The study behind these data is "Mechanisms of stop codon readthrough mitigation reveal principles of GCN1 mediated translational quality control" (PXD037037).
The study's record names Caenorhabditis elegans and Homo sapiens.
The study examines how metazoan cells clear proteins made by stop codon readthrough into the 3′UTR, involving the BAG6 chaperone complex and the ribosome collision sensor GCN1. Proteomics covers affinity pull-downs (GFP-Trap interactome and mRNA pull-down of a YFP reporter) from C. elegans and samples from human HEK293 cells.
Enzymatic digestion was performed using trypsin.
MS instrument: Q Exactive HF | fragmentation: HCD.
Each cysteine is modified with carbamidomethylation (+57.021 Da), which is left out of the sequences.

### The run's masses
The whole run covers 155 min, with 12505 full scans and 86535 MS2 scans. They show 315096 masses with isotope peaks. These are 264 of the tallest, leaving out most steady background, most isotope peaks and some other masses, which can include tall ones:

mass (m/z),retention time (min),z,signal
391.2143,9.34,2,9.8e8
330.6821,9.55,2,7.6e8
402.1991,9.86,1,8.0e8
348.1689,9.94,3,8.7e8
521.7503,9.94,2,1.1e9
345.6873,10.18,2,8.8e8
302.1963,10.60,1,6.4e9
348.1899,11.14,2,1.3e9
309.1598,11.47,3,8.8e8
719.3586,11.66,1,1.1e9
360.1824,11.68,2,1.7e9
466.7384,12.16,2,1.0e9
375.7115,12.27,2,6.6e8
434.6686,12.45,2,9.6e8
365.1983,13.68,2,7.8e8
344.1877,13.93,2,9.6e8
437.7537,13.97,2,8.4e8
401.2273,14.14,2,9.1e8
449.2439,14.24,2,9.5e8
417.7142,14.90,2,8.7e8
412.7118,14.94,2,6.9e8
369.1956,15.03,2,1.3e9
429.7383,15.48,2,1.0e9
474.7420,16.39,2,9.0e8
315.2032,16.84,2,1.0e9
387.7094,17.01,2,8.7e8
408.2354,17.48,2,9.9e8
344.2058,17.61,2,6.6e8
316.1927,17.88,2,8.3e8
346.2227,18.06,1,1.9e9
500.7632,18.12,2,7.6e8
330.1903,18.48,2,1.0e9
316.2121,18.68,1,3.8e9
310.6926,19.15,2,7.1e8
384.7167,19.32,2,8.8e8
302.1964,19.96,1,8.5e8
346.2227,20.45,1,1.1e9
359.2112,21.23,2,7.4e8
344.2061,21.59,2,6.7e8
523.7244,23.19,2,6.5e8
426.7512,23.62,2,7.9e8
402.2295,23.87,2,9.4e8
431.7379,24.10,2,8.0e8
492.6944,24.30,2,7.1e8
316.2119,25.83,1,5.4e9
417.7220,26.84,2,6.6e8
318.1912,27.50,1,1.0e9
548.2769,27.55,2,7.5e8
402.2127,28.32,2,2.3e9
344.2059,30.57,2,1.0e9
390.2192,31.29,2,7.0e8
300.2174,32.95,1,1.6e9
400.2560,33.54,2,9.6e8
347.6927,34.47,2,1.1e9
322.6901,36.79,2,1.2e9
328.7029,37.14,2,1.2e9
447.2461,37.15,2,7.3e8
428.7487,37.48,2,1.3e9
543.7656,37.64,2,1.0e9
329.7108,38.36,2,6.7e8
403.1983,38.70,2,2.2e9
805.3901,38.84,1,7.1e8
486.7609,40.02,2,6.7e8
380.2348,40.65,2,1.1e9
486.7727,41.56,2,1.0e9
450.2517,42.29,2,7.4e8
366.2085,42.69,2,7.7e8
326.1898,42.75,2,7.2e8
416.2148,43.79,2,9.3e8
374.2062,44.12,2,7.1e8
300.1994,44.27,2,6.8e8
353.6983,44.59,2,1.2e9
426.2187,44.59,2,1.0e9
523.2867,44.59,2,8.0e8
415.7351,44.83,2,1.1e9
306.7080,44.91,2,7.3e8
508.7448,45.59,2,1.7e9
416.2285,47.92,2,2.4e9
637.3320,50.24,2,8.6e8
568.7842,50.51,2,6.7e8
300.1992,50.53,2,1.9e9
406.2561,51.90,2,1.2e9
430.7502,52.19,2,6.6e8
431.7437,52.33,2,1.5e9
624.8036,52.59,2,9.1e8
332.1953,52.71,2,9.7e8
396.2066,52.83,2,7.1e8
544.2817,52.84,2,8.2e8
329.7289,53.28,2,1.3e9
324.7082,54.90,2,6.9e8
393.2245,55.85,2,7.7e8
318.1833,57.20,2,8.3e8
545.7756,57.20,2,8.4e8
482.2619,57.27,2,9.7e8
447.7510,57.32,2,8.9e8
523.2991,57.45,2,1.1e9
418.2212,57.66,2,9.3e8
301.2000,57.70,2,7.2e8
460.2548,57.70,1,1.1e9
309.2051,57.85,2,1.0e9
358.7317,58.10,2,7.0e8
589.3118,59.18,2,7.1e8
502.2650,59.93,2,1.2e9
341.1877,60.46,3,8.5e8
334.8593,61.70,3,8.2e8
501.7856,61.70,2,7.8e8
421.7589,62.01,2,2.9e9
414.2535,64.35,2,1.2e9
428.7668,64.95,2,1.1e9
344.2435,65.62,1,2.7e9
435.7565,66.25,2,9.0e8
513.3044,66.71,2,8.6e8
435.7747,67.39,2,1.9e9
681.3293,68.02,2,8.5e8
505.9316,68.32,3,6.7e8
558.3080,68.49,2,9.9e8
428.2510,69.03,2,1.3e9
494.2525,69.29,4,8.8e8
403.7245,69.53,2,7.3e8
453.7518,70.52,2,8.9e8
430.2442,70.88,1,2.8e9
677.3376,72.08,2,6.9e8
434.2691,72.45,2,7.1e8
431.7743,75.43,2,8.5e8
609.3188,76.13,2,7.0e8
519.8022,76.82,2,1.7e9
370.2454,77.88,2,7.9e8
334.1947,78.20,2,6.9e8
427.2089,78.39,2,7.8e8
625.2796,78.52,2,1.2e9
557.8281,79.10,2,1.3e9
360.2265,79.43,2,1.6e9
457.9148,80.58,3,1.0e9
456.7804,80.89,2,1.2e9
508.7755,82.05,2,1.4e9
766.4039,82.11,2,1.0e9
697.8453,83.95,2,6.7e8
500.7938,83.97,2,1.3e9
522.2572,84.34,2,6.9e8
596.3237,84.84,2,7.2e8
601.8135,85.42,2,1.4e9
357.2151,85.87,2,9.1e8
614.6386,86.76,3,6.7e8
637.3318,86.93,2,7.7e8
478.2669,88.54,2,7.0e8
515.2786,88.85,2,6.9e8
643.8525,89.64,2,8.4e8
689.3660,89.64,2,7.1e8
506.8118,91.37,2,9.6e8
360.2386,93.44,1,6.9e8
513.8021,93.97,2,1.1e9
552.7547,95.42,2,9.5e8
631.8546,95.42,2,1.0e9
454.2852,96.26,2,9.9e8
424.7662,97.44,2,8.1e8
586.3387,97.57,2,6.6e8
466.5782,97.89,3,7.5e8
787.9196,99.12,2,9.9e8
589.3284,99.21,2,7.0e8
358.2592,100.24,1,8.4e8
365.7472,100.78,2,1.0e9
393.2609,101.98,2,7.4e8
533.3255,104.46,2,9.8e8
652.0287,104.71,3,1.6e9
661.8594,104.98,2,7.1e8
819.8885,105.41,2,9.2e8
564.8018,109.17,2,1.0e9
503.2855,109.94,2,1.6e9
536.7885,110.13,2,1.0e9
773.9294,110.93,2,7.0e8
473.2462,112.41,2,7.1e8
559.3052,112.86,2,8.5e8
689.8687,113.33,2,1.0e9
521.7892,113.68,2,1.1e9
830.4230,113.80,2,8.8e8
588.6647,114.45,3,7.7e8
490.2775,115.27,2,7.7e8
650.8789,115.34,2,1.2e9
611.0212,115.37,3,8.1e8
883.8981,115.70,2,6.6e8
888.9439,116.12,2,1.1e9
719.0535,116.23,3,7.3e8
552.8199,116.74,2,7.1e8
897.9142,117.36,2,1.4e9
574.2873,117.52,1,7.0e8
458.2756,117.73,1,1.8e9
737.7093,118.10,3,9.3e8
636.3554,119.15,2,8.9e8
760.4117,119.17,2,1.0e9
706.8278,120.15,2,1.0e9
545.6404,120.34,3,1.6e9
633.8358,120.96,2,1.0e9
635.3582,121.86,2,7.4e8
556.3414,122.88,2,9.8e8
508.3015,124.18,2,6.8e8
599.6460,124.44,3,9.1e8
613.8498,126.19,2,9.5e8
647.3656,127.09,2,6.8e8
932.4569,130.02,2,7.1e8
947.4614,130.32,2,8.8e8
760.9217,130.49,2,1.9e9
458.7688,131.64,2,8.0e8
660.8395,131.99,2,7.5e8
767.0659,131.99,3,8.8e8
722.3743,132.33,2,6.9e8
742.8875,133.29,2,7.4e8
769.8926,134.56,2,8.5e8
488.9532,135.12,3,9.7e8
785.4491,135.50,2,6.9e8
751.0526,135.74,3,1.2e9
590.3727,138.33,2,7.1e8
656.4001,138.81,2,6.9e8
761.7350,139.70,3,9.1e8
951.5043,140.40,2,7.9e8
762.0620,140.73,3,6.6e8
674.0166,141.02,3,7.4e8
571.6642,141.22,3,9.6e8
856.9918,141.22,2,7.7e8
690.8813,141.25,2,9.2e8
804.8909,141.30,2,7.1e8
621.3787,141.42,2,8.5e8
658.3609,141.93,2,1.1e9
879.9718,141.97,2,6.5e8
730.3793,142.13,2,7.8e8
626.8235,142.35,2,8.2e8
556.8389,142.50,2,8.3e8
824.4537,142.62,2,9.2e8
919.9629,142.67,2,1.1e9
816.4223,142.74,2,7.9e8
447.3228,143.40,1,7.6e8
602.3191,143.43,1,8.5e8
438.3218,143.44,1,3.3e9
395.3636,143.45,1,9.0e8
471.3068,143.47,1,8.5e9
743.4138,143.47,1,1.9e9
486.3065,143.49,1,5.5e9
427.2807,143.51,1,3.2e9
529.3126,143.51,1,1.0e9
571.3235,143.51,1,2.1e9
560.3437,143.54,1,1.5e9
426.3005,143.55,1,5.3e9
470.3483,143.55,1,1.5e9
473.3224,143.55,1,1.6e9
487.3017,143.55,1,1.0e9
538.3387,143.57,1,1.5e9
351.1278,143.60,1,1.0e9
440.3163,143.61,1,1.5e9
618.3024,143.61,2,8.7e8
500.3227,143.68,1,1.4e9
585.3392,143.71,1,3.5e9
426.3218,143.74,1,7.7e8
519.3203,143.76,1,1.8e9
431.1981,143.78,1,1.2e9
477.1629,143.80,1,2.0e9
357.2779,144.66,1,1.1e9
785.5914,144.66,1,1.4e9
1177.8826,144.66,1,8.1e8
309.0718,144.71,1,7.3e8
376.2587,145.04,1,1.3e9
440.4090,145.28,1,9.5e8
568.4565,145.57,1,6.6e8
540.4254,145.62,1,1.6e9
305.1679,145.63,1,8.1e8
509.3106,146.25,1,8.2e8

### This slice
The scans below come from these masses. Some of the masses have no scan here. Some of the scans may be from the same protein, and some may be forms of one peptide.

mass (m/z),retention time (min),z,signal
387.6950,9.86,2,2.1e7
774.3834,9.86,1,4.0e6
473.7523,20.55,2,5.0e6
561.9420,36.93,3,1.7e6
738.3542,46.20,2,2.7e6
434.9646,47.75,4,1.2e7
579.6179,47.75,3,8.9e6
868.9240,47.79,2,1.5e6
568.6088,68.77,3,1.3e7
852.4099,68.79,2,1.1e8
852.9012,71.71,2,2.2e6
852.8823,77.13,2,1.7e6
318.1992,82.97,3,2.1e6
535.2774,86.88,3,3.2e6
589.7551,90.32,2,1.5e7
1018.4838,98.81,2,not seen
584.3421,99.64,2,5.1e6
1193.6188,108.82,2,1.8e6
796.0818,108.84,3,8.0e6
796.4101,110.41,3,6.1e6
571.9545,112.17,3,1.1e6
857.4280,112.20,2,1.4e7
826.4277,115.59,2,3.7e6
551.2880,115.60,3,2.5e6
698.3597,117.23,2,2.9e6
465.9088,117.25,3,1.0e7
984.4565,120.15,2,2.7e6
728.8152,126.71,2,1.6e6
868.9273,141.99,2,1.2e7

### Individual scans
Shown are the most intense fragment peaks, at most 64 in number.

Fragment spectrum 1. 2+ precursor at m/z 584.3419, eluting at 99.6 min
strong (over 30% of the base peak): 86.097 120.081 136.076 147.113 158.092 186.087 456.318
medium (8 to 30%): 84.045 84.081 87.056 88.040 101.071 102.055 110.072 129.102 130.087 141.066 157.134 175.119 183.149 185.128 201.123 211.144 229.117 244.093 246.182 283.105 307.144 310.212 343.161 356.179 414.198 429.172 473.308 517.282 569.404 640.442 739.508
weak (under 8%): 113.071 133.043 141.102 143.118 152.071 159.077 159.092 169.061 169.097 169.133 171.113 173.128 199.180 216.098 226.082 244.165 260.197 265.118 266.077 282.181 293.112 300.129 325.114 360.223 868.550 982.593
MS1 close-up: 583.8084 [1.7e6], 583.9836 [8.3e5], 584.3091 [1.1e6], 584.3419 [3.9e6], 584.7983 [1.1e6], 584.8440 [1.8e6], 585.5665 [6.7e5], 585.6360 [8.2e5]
Ions assigned:
- immonium E-H2O, 84.045
- immonium K-NH3, 84.081
- immonium L/I, 86.097
- a1+, 87.056
- immonium E, 102.055
- y1-H2O+, 129.102
- y1-NH3+, 130.087
- VA-CO internal, 143.118
- y1+, 147.113
- AI-CO internal, 157.134
- a2+, 158.092
- b2-NH3+, 169.061
- VA internal, 171.113
- IP-CO internal, 183.149
- AI internal, 185.128
- b2+, 186.087
- EV-CO internal, 201.123
- IP internal, 211.144
- NE-CO internal, 216.098
- NE-H2O internal, 226.082
- EV internal, 229.117
- NE internal, 244.093
- y2+, 246.182
- AIP internal, 282.181
- b3-NH3+, 283.105
- b3+, 300.129
- PLV internal, 310.212
- NEV internal, 343.161
- ANEV internal, 414.198
- b4+, 429.172
- y4+, 456.318
- y5+, 569.404
- y6+, 640.442
- y7+, 739.508
- y8+, 868.550
- y9+, 982.593
ID: NANEVAIPLVK
ID confidence: near certain, 99%
From: Conserved Edge Expressed protein (cee-1, Q19824)

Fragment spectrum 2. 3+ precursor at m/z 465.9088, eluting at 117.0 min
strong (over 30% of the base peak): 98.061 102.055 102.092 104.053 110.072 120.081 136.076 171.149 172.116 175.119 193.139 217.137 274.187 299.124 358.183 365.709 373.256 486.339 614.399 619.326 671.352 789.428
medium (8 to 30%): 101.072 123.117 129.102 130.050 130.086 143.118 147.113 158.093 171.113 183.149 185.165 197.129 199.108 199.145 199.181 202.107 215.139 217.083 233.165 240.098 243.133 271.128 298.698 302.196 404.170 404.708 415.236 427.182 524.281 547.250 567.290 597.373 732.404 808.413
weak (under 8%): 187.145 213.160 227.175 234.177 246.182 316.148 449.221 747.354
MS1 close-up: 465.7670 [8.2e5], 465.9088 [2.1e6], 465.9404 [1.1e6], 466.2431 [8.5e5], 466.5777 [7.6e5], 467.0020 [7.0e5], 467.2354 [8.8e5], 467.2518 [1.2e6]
Ions assigned:
- immonium E, 102.055
- immonium M, 104.053
- immonium H, 110.072
- immonium F, 120.081
- y1-NH3+, 158.093
- y1+, 175.119
- a2+, 217.137
- y6++, 404.708
- y4+, 524.281
- y9-H2O++, 567.290
- y5+, 671.352
- y6+, 808.413
ID: MIETLHFFTTR
ID confidence: very likely, 90%
From: Fatty acyl-CoA reductase (fard-1, Q9TZL9)

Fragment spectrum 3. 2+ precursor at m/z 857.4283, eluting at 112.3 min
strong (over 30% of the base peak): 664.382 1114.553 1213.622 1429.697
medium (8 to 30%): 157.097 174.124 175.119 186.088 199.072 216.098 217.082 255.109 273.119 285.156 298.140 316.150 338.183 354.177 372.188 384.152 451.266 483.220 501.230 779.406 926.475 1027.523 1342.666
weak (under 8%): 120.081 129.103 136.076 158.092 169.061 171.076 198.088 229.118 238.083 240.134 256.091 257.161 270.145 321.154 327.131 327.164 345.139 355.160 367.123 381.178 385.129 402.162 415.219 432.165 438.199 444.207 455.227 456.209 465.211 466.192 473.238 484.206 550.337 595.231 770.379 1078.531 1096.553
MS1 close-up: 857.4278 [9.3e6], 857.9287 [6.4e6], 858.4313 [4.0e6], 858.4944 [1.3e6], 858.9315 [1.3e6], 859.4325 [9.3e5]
Ions assigned:
- immonium F, 120.081
- a2+, 129.103
- immonium Y, 136.076
- b2+, 157.097
- y1-NH3+, 158.092
- y1+, 175.119
- GQ internal, 186.088
- QS-H2O internal, 198.088
- SE-H2O internal, 199.072
- QS internal, 216.098
- SE internal, 217.082
- EV internal, 229.118
- GQS-H2O internal, 255.109
- a3+, 257.161
- GQS internal, 273.119
- b3+, 285.156
- SEV-H2O internal, 298.140
- SEV internal, 316.150
- y2-NH3+, 321.154
- QSE-H2O internal, 327.131
- y2+, 338.183
- QSE internal, 345.139
- b4-H2O+, 354.177
- b4-NH3+, 355.160
- b4+, 372.188
- GQSE internal, 402.162
- QSEV internal, 444.207
- y3+, 451.266
- y7-NH3++, 455.227
- a5+, 473.238
- b5-H2O+, 483.220
- b5-NH3+, 484.206
- b5+, 501.230
- y4+, 550.337
- y5+, 664.382
- y6+, 779.406
- y7+, 926.475
- y8+, 1027.523
- y9-H2O+, 1096.553
- y9+, 1114.553
- y10+, 1213.622
- y11+, 1342.666
- y12+, 1429.697
ID: VGQSEVSTFDNVIYR
ID confidence: near certain, 99%
From: Vitellogenin-3 (vit-3, Q9N4J2)

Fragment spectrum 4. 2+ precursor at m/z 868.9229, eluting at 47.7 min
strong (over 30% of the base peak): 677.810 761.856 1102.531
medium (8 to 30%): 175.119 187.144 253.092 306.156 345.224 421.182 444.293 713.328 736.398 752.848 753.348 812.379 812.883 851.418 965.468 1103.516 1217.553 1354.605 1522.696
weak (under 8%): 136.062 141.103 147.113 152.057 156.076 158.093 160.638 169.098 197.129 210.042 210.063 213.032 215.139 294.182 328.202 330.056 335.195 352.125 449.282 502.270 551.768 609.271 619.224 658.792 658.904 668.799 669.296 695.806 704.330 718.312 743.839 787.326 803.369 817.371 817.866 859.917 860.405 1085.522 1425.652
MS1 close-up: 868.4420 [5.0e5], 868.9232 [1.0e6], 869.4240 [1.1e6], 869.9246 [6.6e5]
Ions assigned:
- PA-CO internal, 141.103
- y1-NH3+, 158.093
- PA internal, 169.098
- y1+, 175.119
- a2+, 187.144
- b2-H2O+, 197.129
- b2+, 215.139
- HD internal, 253.092
- b3-H2O+, 294.182
- PAH internal, 306.156
- y3-NH3+, 328.202
- y3+, 345.224
- PAHD internal, 421.182
- y4+, 444.293
- y9++, 551.768
- y11-H2O++, 668.799
- y11-NH3++, 669.296
- y11++, 677.810
- y12-H2O++, 704.330
- y12++, 713.328
- y6+, 736.398
- y13-H2O++, 752.848
- y13-NH3++, 753.348
- y13++, 761.856
- y14-H2O++, 803.369
- y14++, 812.379
- y14++ isotope, 812.883
- y7+, 851.418
- precursor-H2O++, 859.917
- precursor-NH3++, 860.405
- y8+, 965.468
- y9+, 1102.531
- y10+, 1217.553
- y11+, 1354.605
- y12+, 1425.652
- y13+, 1522.696
ID: ITPAHDHNDYEVGIR
ID confidence: near certain, 99%
From: Valine--tRNA ligase (glp-4, Q9U1Q4)

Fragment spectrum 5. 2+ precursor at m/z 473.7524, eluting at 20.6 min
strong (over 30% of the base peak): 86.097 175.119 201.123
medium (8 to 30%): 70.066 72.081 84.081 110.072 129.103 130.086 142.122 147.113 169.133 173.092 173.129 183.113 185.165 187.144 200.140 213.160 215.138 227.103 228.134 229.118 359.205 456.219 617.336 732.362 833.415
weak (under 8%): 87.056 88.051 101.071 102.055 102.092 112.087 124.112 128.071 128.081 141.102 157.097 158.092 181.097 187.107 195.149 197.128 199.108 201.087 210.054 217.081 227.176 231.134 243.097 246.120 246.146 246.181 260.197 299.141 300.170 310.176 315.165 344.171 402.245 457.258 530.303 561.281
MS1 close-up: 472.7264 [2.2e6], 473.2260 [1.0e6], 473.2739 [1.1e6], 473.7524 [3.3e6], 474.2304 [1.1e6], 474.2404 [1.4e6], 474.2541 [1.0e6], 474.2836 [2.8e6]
Ions assigned:
- immonium V, 72.081
- immonium L/I, 86.097
- immonium Q, 101.071
- immonium R-NH3, 112.087
- y1-NH3+, 158.092
- y1+, 175.119
- a2+, 187.144
- b2-H2O+, 197.128
- b2+, 215.138
- AVG internal, 228.134
- y6-H2O++, 300.170
- y4+, 402.245
- y5+, 530.303
- y6+, 617.336
- y7+, 732.362
- y8+, 833.415
ID: ITDSQAVGR
ID confidence: near certain, 99%
From: Syntaxin-binding protein 1 (uncp-18, O44412)

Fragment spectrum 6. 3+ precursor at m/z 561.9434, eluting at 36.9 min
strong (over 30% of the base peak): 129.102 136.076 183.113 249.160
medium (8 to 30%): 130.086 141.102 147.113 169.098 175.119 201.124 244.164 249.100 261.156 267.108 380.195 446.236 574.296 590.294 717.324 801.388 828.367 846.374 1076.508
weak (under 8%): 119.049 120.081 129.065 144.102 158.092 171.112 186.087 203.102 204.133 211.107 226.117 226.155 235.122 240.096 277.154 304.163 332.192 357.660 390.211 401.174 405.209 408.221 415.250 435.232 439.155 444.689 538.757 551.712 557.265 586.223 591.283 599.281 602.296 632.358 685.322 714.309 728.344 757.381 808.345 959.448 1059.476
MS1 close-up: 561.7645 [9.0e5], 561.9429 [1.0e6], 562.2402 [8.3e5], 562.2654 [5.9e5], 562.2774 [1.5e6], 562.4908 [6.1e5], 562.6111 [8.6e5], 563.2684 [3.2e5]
Ions assigned:
- y1-H2O+, 129.102
- y1-NH3+, 130.086
- immonium Y, 136.076
- y1+, 147.113
- a2+, 201.124
- b2-H2O+, 211.107
- y2+, 261.156
- y3+, 332.192
- LEH internal, 380.195
- y4+, 446.236
- y9++, 538.757
- y5-NH3+, 557.265
- y5+, 574.296
- b5-H2O+, 590.294
- y6-NH3+, 685.322
- y12++, 728.344
- b7-H2O+, 801.388
- y9-NH3+, 1059.476
- y9+, 1076.508
ID: EVLEHPNYQQNANK
ID confidence: near certain, 99%
From: glucuronosyltransferase (ugt-63, Q9GZD1)

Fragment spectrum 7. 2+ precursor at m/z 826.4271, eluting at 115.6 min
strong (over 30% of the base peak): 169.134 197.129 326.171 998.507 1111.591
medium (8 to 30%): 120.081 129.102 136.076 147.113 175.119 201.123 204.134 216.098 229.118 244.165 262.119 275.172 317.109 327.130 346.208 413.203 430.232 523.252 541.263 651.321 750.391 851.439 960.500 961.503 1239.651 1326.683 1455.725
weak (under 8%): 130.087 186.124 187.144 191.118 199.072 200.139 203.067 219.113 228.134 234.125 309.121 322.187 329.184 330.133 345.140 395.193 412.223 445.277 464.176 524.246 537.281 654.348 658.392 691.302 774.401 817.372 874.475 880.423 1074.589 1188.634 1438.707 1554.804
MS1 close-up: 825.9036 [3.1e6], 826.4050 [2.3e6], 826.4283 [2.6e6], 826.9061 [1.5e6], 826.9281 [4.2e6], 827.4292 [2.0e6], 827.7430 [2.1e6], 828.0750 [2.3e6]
Ions assigned:
- immonium F, 120.081
- a2+, 169.134
- y1+, 175.119
- b2+, 197.129
- TV internal, 201.123
- SQ internal, 216.098
- VE internal, 229.118
- y2+, 322.187
- b3+, 326.171
- ESQ-H2O internal, 327.130
- SQI internal, 329.184
- ESQ internal, 345.140
- b4-H2O+, 395.193
- b4+, 413.203
- b5-H2O+, 523.252
- y4+, 537.281
- b5+, 541.263
- y5+, 651.321
- b6+, 654.348
- y6+, 750.391
- y7+, 851.439
- y8+, 998.507
- y9+, 1111.591
- y10+, 1239.651
- y11+, 1326.683
- y12-NH3+, 1438.707
- y12+, 1455.725
- y13+, 1554.804
ID: PVESQIFTVNSQFR
ID confidence: near certain, 99%
From: Syntaxin-binding protein 1 (uncp-18, O44412)

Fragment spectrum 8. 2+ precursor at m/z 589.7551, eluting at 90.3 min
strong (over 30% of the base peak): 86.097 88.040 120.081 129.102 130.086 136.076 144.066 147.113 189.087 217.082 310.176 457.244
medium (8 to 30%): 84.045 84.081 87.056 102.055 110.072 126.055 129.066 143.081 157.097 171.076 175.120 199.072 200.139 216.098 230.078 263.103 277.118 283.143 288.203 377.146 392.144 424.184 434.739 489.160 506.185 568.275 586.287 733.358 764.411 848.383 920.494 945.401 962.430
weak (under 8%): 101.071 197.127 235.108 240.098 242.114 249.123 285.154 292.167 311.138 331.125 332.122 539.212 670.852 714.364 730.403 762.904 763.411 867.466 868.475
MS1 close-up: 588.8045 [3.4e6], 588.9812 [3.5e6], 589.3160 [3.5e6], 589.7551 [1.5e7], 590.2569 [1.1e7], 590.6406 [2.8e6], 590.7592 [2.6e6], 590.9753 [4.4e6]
Ions assigned:
- immonium E-H2O, 84.045
- immonium K-NH3, 84.081
- immonium N, 87.056
- a1+, 88.040
- immonium E, 102.055
- immonium F, 120.081
- y1-H2O+, 129.102
- y1-NH3+, 130.086
- immonium Y, 136.076
- y1+, 147.113
- a2+, 189.087
- b2-H2O+, 199.072
- TN internal, 216.098
- b2+, 217.082
- ND internal, 230.078
- DF-CO internal, 235.108
- FE-CO internal, 249.123
- DF internal, 263.103
- FE internal, 277.118
- FY-CO internal, 283.143
- y2-H2O+, 292.167
- y2+, 310.176
- FY internal, 311.138
- b3+, 331.125
- NDF internal, 377.146
- DFE internal, 392.144
- FEF internal, 424.184
- y3+, 457.244
- NDFE internal, 506.185
- DFEF internal, 539.212
- y4-H2O+, 568.275
- y4+, 586.287
- y5+, 733.358
- y6+, 848.383
- y7-NH3+, 945.401
- y7+, 962.430
ID: DTNDFEFYK
ID confidence: near certain, 99%
From: Probable 26S proteasome regulatory subunit 6B (rpt-3, P46502)

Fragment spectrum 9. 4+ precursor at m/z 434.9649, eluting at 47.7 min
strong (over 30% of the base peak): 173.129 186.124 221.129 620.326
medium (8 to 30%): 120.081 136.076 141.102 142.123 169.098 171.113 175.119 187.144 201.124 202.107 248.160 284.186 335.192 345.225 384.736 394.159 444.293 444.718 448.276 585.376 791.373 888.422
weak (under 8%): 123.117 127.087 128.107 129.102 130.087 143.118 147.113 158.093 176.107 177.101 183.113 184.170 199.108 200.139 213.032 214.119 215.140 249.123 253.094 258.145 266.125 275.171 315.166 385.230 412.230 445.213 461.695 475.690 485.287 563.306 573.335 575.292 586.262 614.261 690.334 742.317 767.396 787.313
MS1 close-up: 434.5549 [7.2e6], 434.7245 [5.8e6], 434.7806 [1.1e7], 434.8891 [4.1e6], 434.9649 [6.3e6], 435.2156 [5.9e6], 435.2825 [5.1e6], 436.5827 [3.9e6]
The same neutral mass as scan 4, in a different charge state and at about the same time. The peaks in common include scan 4's b2+, y1+, y3+ and y4+.
Ions assigned:
- immonium Y, 136.076
- y1-NH3+, 158.093
- y1+, 175.119
- a2+, 187.144
- b2+, 215.140
- y3+, 345.225
- y4+, 444.293
- y5+, 573.335
ID: ITPAHDHNDYEVGIR
ID confidence: very likely, 90%
From: Valine--tRNA ligase (glp-4, Q9U1Q4)

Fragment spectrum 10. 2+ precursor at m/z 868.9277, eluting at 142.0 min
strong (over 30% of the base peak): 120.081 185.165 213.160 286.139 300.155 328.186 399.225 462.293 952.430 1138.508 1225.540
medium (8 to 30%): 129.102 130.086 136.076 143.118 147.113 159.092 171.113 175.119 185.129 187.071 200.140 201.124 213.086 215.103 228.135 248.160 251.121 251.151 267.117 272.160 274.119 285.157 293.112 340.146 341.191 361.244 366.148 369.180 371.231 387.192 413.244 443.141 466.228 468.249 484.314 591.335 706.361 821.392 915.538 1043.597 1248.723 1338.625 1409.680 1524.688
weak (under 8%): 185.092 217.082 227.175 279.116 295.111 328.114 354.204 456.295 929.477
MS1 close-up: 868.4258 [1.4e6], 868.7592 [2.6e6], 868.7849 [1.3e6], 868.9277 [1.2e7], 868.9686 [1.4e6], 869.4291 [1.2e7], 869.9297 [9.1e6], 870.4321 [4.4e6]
Ions assigned:
- y1-H2O+, 129.102
- y1-NH3+, 130.086
- y1+, 147.113
- immonium W, 159.092
- AL internal, 185.129
- a2+, 185.165
- DA internal, 187.071
- LS internal, 201.124
- b2+, 213.160
- VD internal, 215.103
- y2+, 248.160
- ALS internal, 272.160
- SW internal, 274.119
- VDA internal, 286.139
- DAL internal, 300.155
- b3+, 328.186
- y3+, 361.244
- a4+, 371.231
- b4+, 399.225
- y4+, 462.293
- y5+, 591.335
- y6+, 706.361
- y7+, 821.392
- y8+, 952.430
- y9+, 1138.508
- y10+, 1225.540
- y11+, 1338.625
- y13+, 1524.688
ID: LVDALSWMDDETLTK
ID confidence: near certain, 99%
From: Fatty acyl-CoA reductase (fard-1, Q9TZL9)

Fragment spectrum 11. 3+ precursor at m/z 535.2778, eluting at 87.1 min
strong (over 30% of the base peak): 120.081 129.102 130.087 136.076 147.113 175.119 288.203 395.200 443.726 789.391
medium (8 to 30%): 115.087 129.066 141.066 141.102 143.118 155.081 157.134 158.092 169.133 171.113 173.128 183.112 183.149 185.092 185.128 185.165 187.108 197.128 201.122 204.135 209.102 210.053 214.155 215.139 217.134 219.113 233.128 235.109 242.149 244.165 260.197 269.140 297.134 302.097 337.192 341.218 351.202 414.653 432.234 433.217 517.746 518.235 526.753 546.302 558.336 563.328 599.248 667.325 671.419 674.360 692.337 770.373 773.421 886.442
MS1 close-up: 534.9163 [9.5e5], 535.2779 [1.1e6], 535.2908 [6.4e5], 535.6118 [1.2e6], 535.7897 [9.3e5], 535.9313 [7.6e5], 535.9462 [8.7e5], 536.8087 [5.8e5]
Ions assigned:
- y1-H2O+, 129.102
- y1-NH3+, 130.087
- immonium Y, 136.076
- y1+, 147.113
- a2+, 214.155
- b2+, 242.149
- y2+, 260.197
- b6-H2O++, 337.192
- LQV internal, 341.218
- b4-H2O+, 432.234
- b4-NH3+, 433.217
- b5-NH3+, 546.302
- b5+, 563.328
- y5+, 667.325
- b6-NH3+, 674.360
- b7-NH3+, 773.421
ID: QLAHLQVM[Oxidation]EDYIK
ID confidence: very likely, 90%
From: Probable 26S proteasome regulatory subunit 6B (rpt-3, P46502)

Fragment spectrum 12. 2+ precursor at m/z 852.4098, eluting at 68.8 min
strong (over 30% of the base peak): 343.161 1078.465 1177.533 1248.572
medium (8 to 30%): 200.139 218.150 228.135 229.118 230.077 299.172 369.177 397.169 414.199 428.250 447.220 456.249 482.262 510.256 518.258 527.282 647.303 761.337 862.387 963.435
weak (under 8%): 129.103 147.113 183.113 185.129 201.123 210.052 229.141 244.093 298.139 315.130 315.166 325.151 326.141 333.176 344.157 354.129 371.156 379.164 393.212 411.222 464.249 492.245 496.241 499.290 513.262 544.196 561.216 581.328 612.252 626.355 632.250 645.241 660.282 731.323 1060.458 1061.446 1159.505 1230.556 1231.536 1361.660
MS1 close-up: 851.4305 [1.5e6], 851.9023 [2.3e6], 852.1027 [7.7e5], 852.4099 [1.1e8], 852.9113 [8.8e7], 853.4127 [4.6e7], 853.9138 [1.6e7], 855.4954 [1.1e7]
Ions assigned:
- y1-H2O+, 129.103
- y1+, 147.113
- LA internal, 185.129
- y2-H2O+, 200.139
- a2+, 201.123
- y2+, 218.150
- NL internal, 228.135
- b2+, 229.118
- DN internal, 230.077
- NE internal, 244.093
- NLA internal, 299.172
- NEA internal, 315.130
- a3+, 315.166
- b3-H2O+, 325.151
- y3+, 333.176
- b3+, 343.161
- DNLA internal, 414.199
- a4+, 428.250
- y4+, 447.220
- b4+, 456.249
- a5+, 499.290
- b5-NH3+, 510.256
- y5+, 518.258
- b5+, 527.282
- b6+, 626.355
- y6+, 647.303
- y7+, 761.337
- y8+, 862.387
- y9+, 963.435
- y10-H2O+, 1060.458
- y10-NH3+, 1061.446
- y10+, 1078.465
- y11+, 1177.533
- y12-H2O+, 1230.556
- y12-NH3+, 1231.536
- y12+, 1248.572
- y13+, 1361.660
ID: LDNLAVDTTNEANDAK
ID confidence: near certain, 99%
From: CSD domain-containing protein (cey-4, G5EDV3)

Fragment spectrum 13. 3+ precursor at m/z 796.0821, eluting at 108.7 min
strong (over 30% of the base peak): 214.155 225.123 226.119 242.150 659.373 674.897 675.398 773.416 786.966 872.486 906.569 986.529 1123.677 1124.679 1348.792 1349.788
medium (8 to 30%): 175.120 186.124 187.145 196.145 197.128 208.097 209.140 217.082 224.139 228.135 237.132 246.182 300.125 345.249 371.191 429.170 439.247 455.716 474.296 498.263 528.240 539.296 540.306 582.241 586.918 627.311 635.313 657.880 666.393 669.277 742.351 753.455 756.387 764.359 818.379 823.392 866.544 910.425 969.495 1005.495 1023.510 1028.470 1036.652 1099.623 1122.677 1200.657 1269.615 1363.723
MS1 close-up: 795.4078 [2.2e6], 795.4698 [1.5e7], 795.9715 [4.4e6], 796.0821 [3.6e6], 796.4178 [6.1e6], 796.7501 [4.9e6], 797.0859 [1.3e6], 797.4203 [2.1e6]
Ions assigned:
- a2+, 214.155
- ES internal, 217.082
- b2-H2O+, 224.139
- b2-NH3+, 225.123
- LN internal, 228.135
- b2+, 242.150
- y2+, 246.182
- y3+, 345.249
- b3+, 371.191
- NGQE internal, 429.170
- b8++, 455.716
- y4+, 474.296
- b11-H2O++, 635.313
- y6+, 659.373
- y7-NH3+, 756.387
- y7+, 773.416
- b7+, 823.392
- y8+, 872.486
- b8+, 910.425
- y9-NH3+, 969.495
- y9+, 986.529
- b9-H2O+, 1005.495
- b9+, 1023.510
- y10+, 1099.623
- y11+, 1200.657
- b11-H2O+, 1269.615
- y12+, 1363.723
ID: LQESEVHSIYTLNVNGQEVVK
ID confidence: near certain, 99%
From: Vitellogenin-3 (vit-3, Q9N4J2)

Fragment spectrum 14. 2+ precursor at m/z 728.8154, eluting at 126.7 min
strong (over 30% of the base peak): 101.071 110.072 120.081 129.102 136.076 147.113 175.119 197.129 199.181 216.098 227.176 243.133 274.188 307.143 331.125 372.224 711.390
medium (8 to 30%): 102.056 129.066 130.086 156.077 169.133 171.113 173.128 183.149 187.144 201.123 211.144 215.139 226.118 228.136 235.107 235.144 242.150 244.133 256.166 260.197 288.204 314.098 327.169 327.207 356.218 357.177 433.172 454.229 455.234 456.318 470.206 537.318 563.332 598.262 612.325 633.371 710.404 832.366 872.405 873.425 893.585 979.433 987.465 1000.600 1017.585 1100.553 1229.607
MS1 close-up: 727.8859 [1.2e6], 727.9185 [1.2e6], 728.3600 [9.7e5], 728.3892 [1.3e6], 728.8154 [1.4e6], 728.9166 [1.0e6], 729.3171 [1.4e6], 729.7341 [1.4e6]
Ions assigned:
- immonium F, 120.081
- y1-H2O+, 129.102
- y1-NH3+, 130.086
- immonium Y, 136.076
- y1+, 147.113
- b2+, 216.098
- y2+, 307.143
- b3-NH3+, 314.098
- b3+, 331.125
- y3+, 470.206
- y5+, 598.262
- y7+, 832.366
- y8+, 979.433
ID: TNDFFSFGAYCK
ID confidence: near certain, 99%
From: glucuronosyltransferase (ugt-63, Q9GZD1)

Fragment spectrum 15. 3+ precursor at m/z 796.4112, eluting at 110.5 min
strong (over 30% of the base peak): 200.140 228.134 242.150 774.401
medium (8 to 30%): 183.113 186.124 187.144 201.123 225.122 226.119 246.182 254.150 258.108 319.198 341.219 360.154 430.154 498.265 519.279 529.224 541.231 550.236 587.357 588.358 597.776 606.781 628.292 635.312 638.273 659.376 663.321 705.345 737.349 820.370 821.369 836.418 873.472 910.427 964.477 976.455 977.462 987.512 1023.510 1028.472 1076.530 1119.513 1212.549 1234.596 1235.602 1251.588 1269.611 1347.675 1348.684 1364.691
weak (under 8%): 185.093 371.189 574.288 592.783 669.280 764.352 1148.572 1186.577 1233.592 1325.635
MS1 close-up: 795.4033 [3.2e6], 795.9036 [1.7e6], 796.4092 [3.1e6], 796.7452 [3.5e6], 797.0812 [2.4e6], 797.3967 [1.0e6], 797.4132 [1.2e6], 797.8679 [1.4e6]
Compared with scan 13, the neutral mass is about 0.99 Da heavier. The peaks in common include that scan's b2+, b3+, b8+, b9+, y2+ and y6+. Moved by the same mass: scan 13's y7+ to 774.401, y8+ to 873.472, y9+ to 987.512.
Ions assigned:
- b2-NH3+, 225.122
- b2+, 242.150
- y2+, 246.182
- b3+, 371.189
- N[Deamidated]GQE internal, 430.154
- b11-H2O++, 635.312
- y6+, 659.376
- y7+, 774.401
- y8+, 873.472
- b8+, 910.427
- y9+, 987.512
- b9+, 1023.510
- b10+, 1186.577
- b11-H2O+, 1269.611
- y12-NH3+, 1347.675
- y12-NH3+ isotope, 1348.684
ID: LQESEVHSIYTLNVN[Deamidated]GQEVVK
ID confidence: near certain, 99%
From: Vitellogenin-3 (vit-3, Q9N4J2)

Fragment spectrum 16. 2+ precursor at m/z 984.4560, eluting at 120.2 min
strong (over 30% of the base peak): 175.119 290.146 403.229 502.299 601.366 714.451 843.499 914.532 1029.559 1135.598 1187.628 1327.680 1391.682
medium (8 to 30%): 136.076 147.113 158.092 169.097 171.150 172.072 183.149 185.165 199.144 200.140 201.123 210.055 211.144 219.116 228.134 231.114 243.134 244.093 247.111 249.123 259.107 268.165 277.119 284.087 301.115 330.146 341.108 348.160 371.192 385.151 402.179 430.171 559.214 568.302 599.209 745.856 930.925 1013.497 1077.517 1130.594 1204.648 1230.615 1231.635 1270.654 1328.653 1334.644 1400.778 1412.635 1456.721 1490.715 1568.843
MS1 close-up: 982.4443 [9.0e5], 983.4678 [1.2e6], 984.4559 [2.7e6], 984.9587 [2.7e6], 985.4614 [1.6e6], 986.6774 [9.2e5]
Ions assigned:
- y1-NH3+, 158.092
- VV-CO internal, 171.150
- GN internal, 172.072
- y1+, 175.119
- VV internal, 199.144
- EL internal, 243.134
- NE internal, 244.093
- a2+, 249.123
- b2-H2O+, 259.107
- b2+, 277.119
- y2+, 290.146
- GNE internal, 301.115
- y3+, 403.229
- b4-H2O+, 430.171
- y4+, 502.299
- b5-H2O+, 559.214
- y5+, 601.366
- y6+, 714.451
- y7+, 843.499
- y8+, 914.532
- y9+, 1029.559
- y11+, 1187.628
- y13-CH4SO+, 1327.680
- y13+, 1391.682
- y14-CH4SO+, 1456.721
ID: EFGNEGM[Oxidation]GTDAELVVLDR
ID confidence: near certain, 99%
From: Syntaxin-binding protein 1 (uncp-18, O44412)

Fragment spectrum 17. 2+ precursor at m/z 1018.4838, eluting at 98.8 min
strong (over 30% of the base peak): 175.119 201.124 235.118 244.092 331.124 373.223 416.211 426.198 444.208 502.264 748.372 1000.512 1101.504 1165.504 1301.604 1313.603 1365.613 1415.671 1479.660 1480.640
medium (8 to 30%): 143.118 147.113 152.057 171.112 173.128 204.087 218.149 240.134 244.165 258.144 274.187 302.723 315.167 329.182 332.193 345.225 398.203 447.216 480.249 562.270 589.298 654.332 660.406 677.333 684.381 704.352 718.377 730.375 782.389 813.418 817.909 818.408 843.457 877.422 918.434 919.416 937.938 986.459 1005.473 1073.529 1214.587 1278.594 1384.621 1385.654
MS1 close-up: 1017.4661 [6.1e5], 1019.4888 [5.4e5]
Ions assigned:
- a2+, 173.128
- y1+, 175.119
- b2+, 201.124
- b3-H2O+, 240.134
- GAD internal, 244.092
- b3+, 258.144
- y2+, 274.187
- INS internal, 315.167
- b4+, 329.182
- SGAD internal, 331.124
- y3+, 345.225
- a5+, 416.211
- b5-H2O+, 426.198
- b5+, 444.208
- y6+, 677.333
- y7-CH4SO+, 684.381
- y7+, 748.372
- y8-CH4SO+, 813.418
- y8+, 877.422
- y17++, 918.434
- y9+, 1005.473
- y10-CH4SO+, 1101.504
- y10+, 1165.504
- y11-CH4SO+, 1214.587
- y11+, 1278.594
- y12+, 1365.613
- y13-CH4SO+, 1415.671
- y13+, 1479.660
ID: ISGADINSICQEAGM[Oxidation]QAVR
ID confidence: near certain, 99%
From: Probable 26S proteasome regulatory subunit 6B (rpt-3, P46502)

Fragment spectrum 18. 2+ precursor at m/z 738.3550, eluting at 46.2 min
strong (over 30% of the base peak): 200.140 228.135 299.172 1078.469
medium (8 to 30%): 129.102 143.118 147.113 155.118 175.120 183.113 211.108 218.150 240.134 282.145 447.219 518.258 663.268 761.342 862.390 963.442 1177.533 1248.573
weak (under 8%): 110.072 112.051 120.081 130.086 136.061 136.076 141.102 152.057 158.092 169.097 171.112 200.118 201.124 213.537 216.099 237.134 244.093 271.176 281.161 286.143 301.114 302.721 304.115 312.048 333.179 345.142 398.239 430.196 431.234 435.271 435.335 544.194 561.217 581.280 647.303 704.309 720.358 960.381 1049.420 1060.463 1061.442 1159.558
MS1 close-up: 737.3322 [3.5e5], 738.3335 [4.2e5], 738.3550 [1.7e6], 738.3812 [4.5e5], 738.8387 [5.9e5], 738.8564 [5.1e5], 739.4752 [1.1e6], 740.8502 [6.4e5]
Relative to scan 12, the neutral mass is about 228.11 Da lighter. The peaks in common include that scan's y5+, y6+, y7+, y8+, y9+, y10+, y11+ and y12+. Shifted by that mass: that scan's b4+ to 228.135 (b2+ here), b5+ to 299.172 (b3+ here), b6+ to 398.239 (b4+ here).
Ions assigned:
- y1-H2O+, 129.102
- y1-NH3+, 130.086
- AV-CO internal, 143.118
- y1+, 147.113
- AV internal, 171.112
- a2+, 200.140
- y2-NH3+, 201.124
- b2-NH3+, 211.108
- TN internal, 216.099
- y2+, 218.150
- b2+, 228.135
- NE internal, 244.093
- a3+, 271.176
- b3-H2O+, 281.161
- b3-NH3+, 282.145
- b3+, 299.172
- AND internal, 301.114
- y3+, 333.179
- TNE internal, 345.142
- b4+, 398.239
- y4-NH3+, 430.196
- y4+, 447.219
- y5+, 518.258
- y6+, 647.303
- y7+, 761.342
- y8+, 862.390
- y9+, 963.442
- y10-H2O+, 1060.463
- y10-NH3+, 1061.442
- y10+, 1078.469
- y11+, 1177.533
- y12+, 1248.573
ID: NLAVDTTNEANDAK
ID confidence: near certain, 99%
From: CSD domain-containing protein (cey-4, G5EDV3)

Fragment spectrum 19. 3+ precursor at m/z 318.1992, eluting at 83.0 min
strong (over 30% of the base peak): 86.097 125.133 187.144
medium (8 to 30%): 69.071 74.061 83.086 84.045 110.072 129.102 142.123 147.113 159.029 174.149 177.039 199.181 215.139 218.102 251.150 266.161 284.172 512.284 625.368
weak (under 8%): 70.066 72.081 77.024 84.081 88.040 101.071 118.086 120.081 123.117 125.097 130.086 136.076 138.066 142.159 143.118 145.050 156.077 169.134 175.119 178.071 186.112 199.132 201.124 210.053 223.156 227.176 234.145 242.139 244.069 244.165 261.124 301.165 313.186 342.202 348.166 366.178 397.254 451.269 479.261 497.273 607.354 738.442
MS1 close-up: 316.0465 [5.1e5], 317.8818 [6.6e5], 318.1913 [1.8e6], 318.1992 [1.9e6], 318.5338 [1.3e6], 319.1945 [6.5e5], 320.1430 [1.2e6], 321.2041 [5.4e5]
Ions assigned:
- y1++, 74.061
- immonium K-NH3, 84.081
- immonium L/I, 86.097
- immonium D, 88.040
- immonium H, 110.072
- y1-H2O+, 129.102
- y1-NH3+, 130.086
- y1+, 147.113
- a2+, 187.144
- y3++, 199.132
- LL-CO internal, 199.181
- b2+, 215.139
- LH-CO internal, 223.156
- LL internal, 227.176
- LH internal, 251.150
- y2-H2O+, 266.161
- y2+, 284.172
- y5++, 313.186
- LLD internal, 342.202
- DLH internal, 366.178
- y3+, 397.254
- LDLH internal, 479.261
- y4+, 512.284
- y5-H2O+, 607.354
- y5+, 625.368
- y6+, 738.442
ID: TLLLDLHK
ID confidence: near certain, 99%
From: Probable glycerol kinase (R11F4.1, Q21944)

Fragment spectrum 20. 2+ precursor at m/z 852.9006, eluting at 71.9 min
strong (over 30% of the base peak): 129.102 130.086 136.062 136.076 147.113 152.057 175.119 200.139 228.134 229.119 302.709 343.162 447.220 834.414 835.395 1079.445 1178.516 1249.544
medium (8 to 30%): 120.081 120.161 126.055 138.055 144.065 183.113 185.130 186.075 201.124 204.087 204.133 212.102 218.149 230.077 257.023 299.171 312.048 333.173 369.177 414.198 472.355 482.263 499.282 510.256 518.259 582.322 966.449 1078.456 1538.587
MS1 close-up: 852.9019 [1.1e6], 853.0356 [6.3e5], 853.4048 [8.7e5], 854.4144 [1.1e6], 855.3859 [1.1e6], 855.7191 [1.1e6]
Relative to scan 12, the neutral mass is about 0.98 Da heavier. Recurring here: that scan's b2+, b3+, y1+, y2+, y3+, y4+ and y5+. Shifted by that mass: that scan's y10+ to 1079.445, y11+ to 1178.516, y12+ to 1249.544.
Ions assigned:
- y1-H2O+, 129.102
- y1-NH3+, 130.086
- y1+, 147.113
- y2-H2O+, 200.139
- a2+, 201.124
- y2+, 218.149
- b2+, 229.119
- NLA internal, 299.171
- y3+, 333.173
- b3+, 343.162
- DNLA internal, 414.198
- y4+, 447.220
- b5-NH3+, 510.256
- y5+, 518.259
- y10+, 1079.445
- y11+, 1178.516
- y12+, 1249.544
ID: LDNLAVDTTN[Deamidated]EANDAK
ID confidence: very likely, 90%
From: CSD domain-containing protein (cey-4, G5EDV3)

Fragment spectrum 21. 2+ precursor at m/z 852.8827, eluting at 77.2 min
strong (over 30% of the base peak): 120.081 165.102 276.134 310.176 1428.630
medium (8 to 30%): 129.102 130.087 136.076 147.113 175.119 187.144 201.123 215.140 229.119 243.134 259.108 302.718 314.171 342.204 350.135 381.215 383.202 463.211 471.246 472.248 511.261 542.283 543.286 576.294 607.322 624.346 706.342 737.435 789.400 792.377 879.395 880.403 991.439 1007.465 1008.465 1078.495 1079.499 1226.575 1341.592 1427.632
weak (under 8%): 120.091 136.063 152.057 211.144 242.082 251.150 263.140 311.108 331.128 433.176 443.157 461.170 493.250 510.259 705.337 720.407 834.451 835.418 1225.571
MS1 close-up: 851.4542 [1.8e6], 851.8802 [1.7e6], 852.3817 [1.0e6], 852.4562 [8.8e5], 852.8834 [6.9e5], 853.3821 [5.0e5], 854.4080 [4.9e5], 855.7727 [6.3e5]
Ions assigned:
- immonium F, 120.081
- y1+, 175.119
- b2-NH3+, 259.108
- b2+, 276.134
- QSD internal, 331.128
- SDF internal, 350.135
- b4-NH3+, 461.170
- y3+, 463.211
- y4+, 576.294
- y5+, 705.337
- y5+ isotope, 706.342
- y6+, 792.377
- y7+, 879.395
- y7+ isotope, 880.403
- y8+, 1007.465
- y8+ isotope, 1008.465
- y9+, 1078.495
- y9+ isotope, 1079.499
- y10+, 1225.571
- y10+ isotope, 1226.575
- y12+, 1427.632
- y12+ isotope, 1428.630
ID: FQSDFAQSSEICQR via the M+2 peak
ID confidence: near certain, 99%
From: Syntaxin-binding protein 1 (uncp-18, O44412)

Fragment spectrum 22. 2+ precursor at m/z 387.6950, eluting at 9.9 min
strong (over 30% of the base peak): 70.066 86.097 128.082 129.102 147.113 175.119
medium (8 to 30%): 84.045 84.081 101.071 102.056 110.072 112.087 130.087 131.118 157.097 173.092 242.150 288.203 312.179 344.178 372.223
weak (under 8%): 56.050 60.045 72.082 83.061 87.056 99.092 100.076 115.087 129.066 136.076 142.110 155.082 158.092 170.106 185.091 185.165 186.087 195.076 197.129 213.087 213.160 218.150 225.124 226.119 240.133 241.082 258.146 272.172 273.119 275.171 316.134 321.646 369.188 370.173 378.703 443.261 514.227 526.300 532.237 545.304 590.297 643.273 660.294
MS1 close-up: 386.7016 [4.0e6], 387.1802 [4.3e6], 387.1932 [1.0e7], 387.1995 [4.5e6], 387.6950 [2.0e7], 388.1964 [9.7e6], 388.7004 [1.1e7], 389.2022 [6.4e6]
Ions assigned:
- a1+, 60.045
- immonium P, 70.066
- immonium Q-NH3, 84.045
- immonium K-NH3, 84.081
- immonium Q, 101.071
- y1-H2O+, 129.102
- y1-NH3+, 130.087
- y1+, 147.113
- a2+, 157.097
- b2+, 185.091
- y2-NH3+, 258.146
- y2+, 275.171
- y6-CH4SO++, 312.179
- PM[Oxidation]A internal, 316.134
- y6++, 344.178
- y3+, 372.223
- y4+, 443.261
- y5-CH4SO+, 526.300
- y5+, 590.297
ID: SPM[Oxidation]APQK
ID confidence: near certain, 99%
From: Fatty acyl-CoA reductase (fard-1, Q9TZL9)

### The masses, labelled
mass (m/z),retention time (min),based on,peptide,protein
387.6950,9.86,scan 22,SPM[Oxidation]APQK,fard-1
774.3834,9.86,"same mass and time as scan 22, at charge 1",SPM[Oxidation]APQK,fard-1
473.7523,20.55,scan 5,ITDSQAVGR,uncp-18
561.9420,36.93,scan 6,EVLEHPNYQQNANK,ugt-63
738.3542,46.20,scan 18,NLAVDTTNEANDAK,cey-4
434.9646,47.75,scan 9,ITPAHDHNDYEVGIR,glp-4
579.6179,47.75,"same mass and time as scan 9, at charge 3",ITPAHDHNDYEVGIR,glp-4
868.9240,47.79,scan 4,ITPAHDHNDYEVGIR,glp-4
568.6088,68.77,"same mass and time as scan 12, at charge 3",LDNLAVDTTNEANDAK,cey-4
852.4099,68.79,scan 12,LDNLAVDTTNEANDAK,cey-4
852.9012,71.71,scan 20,LDNLAVDTTN[Deamidated]EANDAK,cey-4
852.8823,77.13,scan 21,FQSDFAQSSEICQR via the M+2 peak,uncp-18
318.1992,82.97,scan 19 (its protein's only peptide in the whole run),TLLLDLHK,R11F4.1 (rests on one peptide)
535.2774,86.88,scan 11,QLAHLQVM[Oxidation]EDYIK,rpt-3
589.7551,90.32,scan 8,DTNDFEFYK,rpt-3
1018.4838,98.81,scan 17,ISGADINSICQEAGM[Oxidation]QAVR,rpt-3
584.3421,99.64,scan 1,NANEVAIPLVK,cee-1
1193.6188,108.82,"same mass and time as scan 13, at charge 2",LQESEVHSIYTLNVNGQEVVK,vit-3
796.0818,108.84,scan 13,LQESEVHSIYTLNVNGQEVVK,vit-3
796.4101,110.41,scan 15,LQESEVHSIYTLNVN[Deamidated]GQEVVK,vit-3
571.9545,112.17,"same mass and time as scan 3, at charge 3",VGQSEVSTFDNVIYR,vit-3
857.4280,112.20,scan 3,VGQSEVSTFDNVIYR,vit-3
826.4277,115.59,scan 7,PVESQIFTVNSQFR,uncp-18
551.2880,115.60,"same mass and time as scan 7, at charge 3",PVESQIFTVNSQFR,uncp-18
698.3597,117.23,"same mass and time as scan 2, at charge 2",MIETLHFFTTR,fard-1
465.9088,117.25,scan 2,MIETLHFFTTR,fard-1
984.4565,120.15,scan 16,EFGNEGM[Oxidation]GTDAELVVLDR,uncp-18
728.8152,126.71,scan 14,TNDFFSFGAYCK,ugt-63
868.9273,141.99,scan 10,LVDALSWMDDETLTK,fard-1

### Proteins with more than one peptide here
- Scans 2, 10 and 22: 3 peptides of Fatty acyl-CoA reductase (fard-1, Q9TZL9). These scans cover residues 171-192 and 388-398 of its 536 residues.
- Scans 3, 13 and 15: 2 peptides of Vitellogenin-3 (vit-3, Q9N4J2). These scans cover residues 247-267 and 1310-1324 of its 1603 residues.
- Scans 5, 7, 16 and 21: 4 peptides of Syntaxin-binding protein 1 (uncp-18, O44412). These scans cover residues 144-157, 182-195, 202-219 and 365-373 of its 562 residues.
- Scans 6 and 14: 2 peptides of glucuronosyltransferase (ugt-63, Q9GZD1). These scans cover residues 265-276 and 428-441 of its 506 residues.
- Scans 8, 11 and 17: 3 peptides of Probable 26S proteasome regulatory subunit 6B (rpt-3, P46502). These scans cover residues 46-58, 366-384 and 406-414 of its 414 residues.
- Scans 12, 18 and 20: 2 peptides of CSD domain-containing protein (cey-4, G5EDV3). These scans cover residues 25-40 of its 294 residues.